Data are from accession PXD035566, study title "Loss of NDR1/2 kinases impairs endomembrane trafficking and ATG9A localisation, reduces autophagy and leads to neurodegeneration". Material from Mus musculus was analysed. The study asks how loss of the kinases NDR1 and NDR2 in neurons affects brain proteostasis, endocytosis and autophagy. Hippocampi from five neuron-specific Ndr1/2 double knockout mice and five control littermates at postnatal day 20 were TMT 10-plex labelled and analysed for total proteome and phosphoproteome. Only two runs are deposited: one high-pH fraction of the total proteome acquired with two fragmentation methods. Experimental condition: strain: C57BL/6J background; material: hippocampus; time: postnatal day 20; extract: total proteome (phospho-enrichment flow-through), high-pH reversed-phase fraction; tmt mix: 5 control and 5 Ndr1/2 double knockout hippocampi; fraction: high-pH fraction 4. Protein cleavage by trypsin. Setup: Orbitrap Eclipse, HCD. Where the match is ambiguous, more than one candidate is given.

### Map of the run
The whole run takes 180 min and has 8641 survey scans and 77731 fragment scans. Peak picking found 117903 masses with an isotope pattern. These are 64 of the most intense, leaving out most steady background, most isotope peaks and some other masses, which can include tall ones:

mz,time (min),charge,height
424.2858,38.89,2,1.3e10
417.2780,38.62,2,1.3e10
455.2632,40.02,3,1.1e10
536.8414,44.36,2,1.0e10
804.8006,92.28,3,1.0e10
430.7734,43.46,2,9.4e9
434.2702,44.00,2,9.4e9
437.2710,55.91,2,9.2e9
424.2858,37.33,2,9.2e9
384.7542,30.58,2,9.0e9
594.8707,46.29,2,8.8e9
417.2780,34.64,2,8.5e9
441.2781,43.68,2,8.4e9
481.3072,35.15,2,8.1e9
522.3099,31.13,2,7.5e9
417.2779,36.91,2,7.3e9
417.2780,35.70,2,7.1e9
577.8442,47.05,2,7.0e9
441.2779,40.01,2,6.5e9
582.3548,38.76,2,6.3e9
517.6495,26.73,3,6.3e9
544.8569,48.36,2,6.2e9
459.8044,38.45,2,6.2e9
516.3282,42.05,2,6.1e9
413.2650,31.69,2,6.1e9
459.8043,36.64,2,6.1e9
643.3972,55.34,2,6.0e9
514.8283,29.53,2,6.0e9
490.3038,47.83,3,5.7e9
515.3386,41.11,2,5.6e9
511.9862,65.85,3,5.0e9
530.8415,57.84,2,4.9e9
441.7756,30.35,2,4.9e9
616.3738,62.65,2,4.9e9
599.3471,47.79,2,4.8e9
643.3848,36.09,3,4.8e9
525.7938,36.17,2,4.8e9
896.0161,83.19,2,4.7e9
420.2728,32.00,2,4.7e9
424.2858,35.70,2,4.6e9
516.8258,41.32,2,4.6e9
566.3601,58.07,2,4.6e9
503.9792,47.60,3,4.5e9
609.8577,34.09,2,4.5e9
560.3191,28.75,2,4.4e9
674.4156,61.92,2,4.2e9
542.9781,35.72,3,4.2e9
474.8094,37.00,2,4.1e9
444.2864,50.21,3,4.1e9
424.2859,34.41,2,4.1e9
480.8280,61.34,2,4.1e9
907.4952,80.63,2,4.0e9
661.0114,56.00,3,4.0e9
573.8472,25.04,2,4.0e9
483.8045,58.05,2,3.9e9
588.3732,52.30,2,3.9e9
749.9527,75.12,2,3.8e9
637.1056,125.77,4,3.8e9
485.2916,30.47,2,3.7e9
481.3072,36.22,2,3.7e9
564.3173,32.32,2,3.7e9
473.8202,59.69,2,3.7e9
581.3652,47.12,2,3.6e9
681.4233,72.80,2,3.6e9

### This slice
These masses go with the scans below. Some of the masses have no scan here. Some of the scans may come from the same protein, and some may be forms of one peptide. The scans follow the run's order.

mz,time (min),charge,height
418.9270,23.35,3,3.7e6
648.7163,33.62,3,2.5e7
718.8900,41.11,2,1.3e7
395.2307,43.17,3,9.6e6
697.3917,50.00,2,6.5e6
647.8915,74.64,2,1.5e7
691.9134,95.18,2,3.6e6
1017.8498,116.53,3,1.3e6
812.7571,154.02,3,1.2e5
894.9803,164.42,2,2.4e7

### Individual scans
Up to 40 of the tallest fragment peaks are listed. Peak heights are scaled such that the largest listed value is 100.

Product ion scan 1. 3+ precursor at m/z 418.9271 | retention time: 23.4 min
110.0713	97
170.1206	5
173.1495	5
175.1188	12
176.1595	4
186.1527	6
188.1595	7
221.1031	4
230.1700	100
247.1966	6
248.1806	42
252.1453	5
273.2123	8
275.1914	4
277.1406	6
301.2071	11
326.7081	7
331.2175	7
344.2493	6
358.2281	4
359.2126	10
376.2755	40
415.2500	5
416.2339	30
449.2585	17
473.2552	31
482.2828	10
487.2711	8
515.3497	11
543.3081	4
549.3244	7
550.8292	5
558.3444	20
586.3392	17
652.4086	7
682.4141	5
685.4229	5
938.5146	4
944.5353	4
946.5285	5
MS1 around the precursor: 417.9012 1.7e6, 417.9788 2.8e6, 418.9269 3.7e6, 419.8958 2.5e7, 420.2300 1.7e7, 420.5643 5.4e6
Peaks accounted for: 110.07 is H immonium | 230.17 is tag ion | 273.21 is a1 | 301.21 is b1 | 326.71 is y3-NH3^2 | 376.28 is y1 | 416.23 is b2 | 473.26 is b3 | 515.35 is y2-NH3 | 558.34 is a4 | 586.34 is b4 | 652.41 is y3-NH3
Likeliest peptide: [TMT6plex]-ADGIHRK[TMT6plex] (confidence 98%)

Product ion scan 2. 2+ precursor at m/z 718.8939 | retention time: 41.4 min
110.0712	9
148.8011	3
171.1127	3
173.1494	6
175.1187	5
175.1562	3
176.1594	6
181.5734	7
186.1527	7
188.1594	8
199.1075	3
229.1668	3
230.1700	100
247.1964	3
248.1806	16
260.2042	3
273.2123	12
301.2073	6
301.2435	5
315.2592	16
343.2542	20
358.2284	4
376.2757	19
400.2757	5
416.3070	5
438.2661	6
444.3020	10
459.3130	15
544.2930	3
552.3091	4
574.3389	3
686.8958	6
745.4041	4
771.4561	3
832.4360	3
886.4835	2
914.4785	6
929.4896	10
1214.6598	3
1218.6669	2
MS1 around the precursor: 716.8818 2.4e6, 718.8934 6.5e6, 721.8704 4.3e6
Peaks accounted for: 230.17 is tag ion | 315.26 is a1 | 343.25 is b1 | 376.28 is y1 | 416.31 is a2 | 444.30 is b2 | 459.31 is y2-CH4SO | 574.34 is y3-CH4SO | 686.90 is precursor-CH4SO^2 | 745.40 is y5-CH4SO | 832.44 is y6-CH4SO | 886.48 is a7 | 914.48 is b7 | 929.49 is y7-CH4SO
Likeliest peptide: [TMT6plex]-LTPSGNDM[Oxidation]K[TMT6plex] (confidence 98%)

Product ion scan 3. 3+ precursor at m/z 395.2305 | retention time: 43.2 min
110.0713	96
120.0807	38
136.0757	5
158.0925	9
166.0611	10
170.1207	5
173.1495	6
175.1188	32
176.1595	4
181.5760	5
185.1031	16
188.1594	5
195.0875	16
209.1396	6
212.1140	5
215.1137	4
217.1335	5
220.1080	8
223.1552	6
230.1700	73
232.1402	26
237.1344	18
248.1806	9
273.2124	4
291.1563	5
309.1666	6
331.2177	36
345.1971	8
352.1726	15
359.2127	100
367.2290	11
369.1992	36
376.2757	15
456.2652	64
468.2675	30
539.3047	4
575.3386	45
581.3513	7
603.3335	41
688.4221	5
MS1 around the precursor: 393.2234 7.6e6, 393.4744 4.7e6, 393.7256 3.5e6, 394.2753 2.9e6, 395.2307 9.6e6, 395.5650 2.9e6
Peaks accounted for: 110.07 is H immonium | 120.08 is F immonium | 158.09 is y1-NH3 | 175.12 is y1 | 185.10 is y3^2 | 195.09 is internal HG | 209.14 is internal VH-CO | 215.11 is y2-NH3 | 230.17 is tag ion | 232.14 is y2 | 237.13 is internal VH | 331.22 is a1 | 352.17 is y3-NH3 | 359.21 is b1 | 369.20 is y3 | 456.27 is b2 | 468.27 is y4 | 575.34 is a3 | 581.35 is y5 | 603.33 is b3
Likeliest peptide: [TMT6plex]-EPFIVHGR (confidence 99%)

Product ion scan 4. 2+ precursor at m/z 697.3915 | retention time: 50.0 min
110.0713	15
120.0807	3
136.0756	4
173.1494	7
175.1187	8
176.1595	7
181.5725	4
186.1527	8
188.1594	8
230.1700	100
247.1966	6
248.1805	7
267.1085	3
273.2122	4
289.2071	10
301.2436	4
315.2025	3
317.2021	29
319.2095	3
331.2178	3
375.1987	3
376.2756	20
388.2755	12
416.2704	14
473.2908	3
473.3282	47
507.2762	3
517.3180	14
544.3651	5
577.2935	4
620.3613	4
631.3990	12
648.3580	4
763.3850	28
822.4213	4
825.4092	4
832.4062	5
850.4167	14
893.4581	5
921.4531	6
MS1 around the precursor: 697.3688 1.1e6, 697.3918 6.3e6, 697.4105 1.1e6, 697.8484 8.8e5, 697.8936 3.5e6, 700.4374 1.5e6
Peaks accounted for: 230.17 is tag ion | 289.21 is a1 | 317.20 is b1 | 376.28 is y1 | 388.28 is a2 | 416.27 is b2 | 473.33 is y2 | 517.32 is b3 | 544.37 is y3 | 620.36 is a4 | 631.40 is y4 | 648.36 is b4 | 763.39 is b5 | 822.42 is a6 | 832.41 is b6-H2O | 850.42 is b6 | 893.46 is a7 | 921.45 is b7
Likeliest peptide: [TMT6plex]-SVTMDSAPK[TMT6plex] (confidence 99%)

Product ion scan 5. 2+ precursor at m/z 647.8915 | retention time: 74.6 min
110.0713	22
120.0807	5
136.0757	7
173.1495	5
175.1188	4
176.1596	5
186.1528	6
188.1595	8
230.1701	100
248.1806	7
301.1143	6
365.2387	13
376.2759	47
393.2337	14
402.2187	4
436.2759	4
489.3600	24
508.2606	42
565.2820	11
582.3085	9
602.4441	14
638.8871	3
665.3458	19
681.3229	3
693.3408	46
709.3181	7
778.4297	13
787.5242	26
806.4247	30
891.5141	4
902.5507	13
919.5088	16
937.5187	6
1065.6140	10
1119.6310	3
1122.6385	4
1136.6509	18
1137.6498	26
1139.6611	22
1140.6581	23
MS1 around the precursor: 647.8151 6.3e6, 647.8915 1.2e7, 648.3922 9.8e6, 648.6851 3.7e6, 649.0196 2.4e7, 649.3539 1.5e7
Peaks accounted for: 136.08 is Y immonium | 230.17 is tag ion | 301.11 is internal DGQ | 365.24 is a1 | 376.28 is y1 | 393.23 is b1 | 489.36 is y2 | 508.26 is b2 | 565.28 is b3 | 602.44 is y3 | 638.89 is precursor-H2O^2 | 665.35 is a4 | 693.34 is b4 | 778.43 is a5 | 787.52 is y5 | 806.42 is b5 | 891.51 is a6 | 902.55 is y6 | 919.51 is b6
Likeliest peptide: [TMT6plex]-YDGQLLK[TMT6plex] (confidence 99%)

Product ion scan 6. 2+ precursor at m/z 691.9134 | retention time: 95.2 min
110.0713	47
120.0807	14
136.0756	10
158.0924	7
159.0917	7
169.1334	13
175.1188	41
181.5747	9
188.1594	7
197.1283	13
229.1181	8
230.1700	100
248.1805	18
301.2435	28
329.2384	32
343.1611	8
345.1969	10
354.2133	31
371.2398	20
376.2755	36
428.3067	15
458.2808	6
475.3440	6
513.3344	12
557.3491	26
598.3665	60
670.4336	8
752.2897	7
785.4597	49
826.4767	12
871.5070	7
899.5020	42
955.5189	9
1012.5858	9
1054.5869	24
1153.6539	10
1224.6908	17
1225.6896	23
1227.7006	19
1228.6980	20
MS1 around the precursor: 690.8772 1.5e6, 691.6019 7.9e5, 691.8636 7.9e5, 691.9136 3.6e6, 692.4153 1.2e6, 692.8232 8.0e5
Peaks accounted for: 158.09 is y1-NH3 | 169.13 is internal PV-CO | 175.12 is y1 | 197.13 is internal PV | 229.12 is internal VE | 230.17 is tag ion | 301.24 is a1 | 329.24 is b1 | 343.16 is internal LDN | 354.21 is y3-NH3 | 371.24 is y3 | 428.31 is b2 | 557.35 is b3 | 598.37 is y5 | 670.43 is b4 | 785.46 is b5 | 826.48 is y7 | 871.51 is a6 | 899.50 is b6 | 955.52 is y8 | 1012.59 is b7 | 1054.59 is y9
Likeliest peptide: [TMT6plex]-VVELDNIPVR (confidence 99%)

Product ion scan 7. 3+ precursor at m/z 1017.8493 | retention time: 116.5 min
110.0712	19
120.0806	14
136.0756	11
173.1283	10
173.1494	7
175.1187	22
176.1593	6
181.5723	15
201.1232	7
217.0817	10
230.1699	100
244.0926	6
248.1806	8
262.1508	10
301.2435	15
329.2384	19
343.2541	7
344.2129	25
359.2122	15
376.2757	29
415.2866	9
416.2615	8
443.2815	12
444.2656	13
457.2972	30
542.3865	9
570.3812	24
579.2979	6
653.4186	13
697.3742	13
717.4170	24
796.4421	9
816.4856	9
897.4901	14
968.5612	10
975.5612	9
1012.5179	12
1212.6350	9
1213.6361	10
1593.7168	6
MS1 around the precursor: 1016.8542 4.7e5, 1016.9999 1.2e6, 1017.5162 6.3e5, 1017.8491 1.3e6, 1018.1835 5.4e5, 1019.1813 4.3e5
Peaks accounted for: 110.07 is H immonium | 120.08 is F immonium | 173.13 is internal VT-CO | 175.12 is y1 | 201.12 is internal VT | 217.08 is internal TD | 230.17 is tag ion | 244.09 is internal DQ | 301.24 is a1 | 329.24 is b1 | 416.26 is y4 | 457.30 is b2 | 542.39 is a3 | 570.38 is b3 | 653.42 is b4-CH4SO | 697.37 is y7 | 717.42 is b4 | 796.44 is y8 | 816.49 is b5 | 897.49 is y9 | 968.56 is b7-CH4SO | 1012.52 is y10 | 1212.64 is y12 | 1213.64 is y12 M+1
Likeliest peptide: [TMT6plex]-VQLM[Oxidation]VTDSELSDQFSIDTVGSHGAIR via the M+1 peak (confidence 90%)

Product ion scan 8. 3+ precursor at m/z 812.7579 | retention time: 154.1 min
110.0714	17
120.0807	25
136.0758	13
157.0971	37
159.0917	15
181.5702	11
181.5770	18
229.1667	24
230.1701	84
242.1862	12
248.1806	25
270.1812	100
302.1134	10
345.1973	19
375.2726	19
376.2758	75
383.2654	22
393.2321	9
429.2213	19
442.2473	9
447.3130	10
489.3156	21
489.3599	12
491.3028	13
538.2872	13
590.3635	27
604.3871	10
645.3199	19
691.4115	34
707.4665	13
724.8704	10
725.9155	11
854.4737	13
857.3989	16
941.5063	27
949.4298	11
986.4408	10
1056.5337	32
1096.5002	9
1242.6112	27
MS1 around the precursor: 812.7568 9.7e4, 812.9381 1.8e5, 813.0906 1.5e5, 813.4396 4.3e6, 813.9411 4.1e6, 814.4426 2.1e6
Peaks accounted for: 120.08 is F immonium | 159.09 is W immonium | 230.17 is tag ion | 345.20 is b1 | 376.28 is y1 | 489.36 is y2 | 645.32 is b3 | 707.47 is y4 | 725.92 is y10^2 | 857.40 is b5 | 986.44 is b6
Likeliest peptide: [TMT6plex]-DWNPDEPRDFIDAFLK[TMT6plex] (confidence 90%)

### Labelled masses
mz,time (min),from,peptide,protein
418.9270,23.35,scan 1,[TMT6plex]-ADGIHRK[TMT6plex],Vps13a
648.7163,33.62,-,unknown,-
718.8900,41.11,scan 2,[TMT6plex]-LTPSGNDM[Oxidation]K[TMT6plex],Vps13a
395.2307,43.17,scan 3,[TMT6plex]-EPFIVHGR,Vps13a
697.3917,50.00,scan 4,[TMT6plex]-SVTMDSAPK[TMT6plex],Vps13a
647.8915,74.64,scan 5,[TMT6plex]-YDGQLLK[TMT6plex],Vps13a
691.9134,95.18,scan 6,[TMT6plex]-VVELDNIPVR,Vps13a
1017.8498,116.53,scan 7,[TMT6plex]-VQLM[Oxidation]VTDSELSDQFSIDTVGSHGAIR via the M+1 peak,Vps13a
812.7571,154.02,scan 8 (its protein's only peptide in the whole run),[TMT6plex]-DWNPDEPRDFIDAFLK[TMT6plex],Cyp2j6 (rests on one peptide)
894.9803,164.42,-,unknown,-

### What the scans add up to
- Scans 1, 2, 3, 4, 5, 6 and 7: 7 peptides of Intermembrane lipid transfer protein VPS13A (Vps13a, Q5H8C4). These scans cover residues 2051-2057, 2222-2228, 2252-2277, 2587-2605, 2665-2673 and 3111-3118 of its 3166 residues.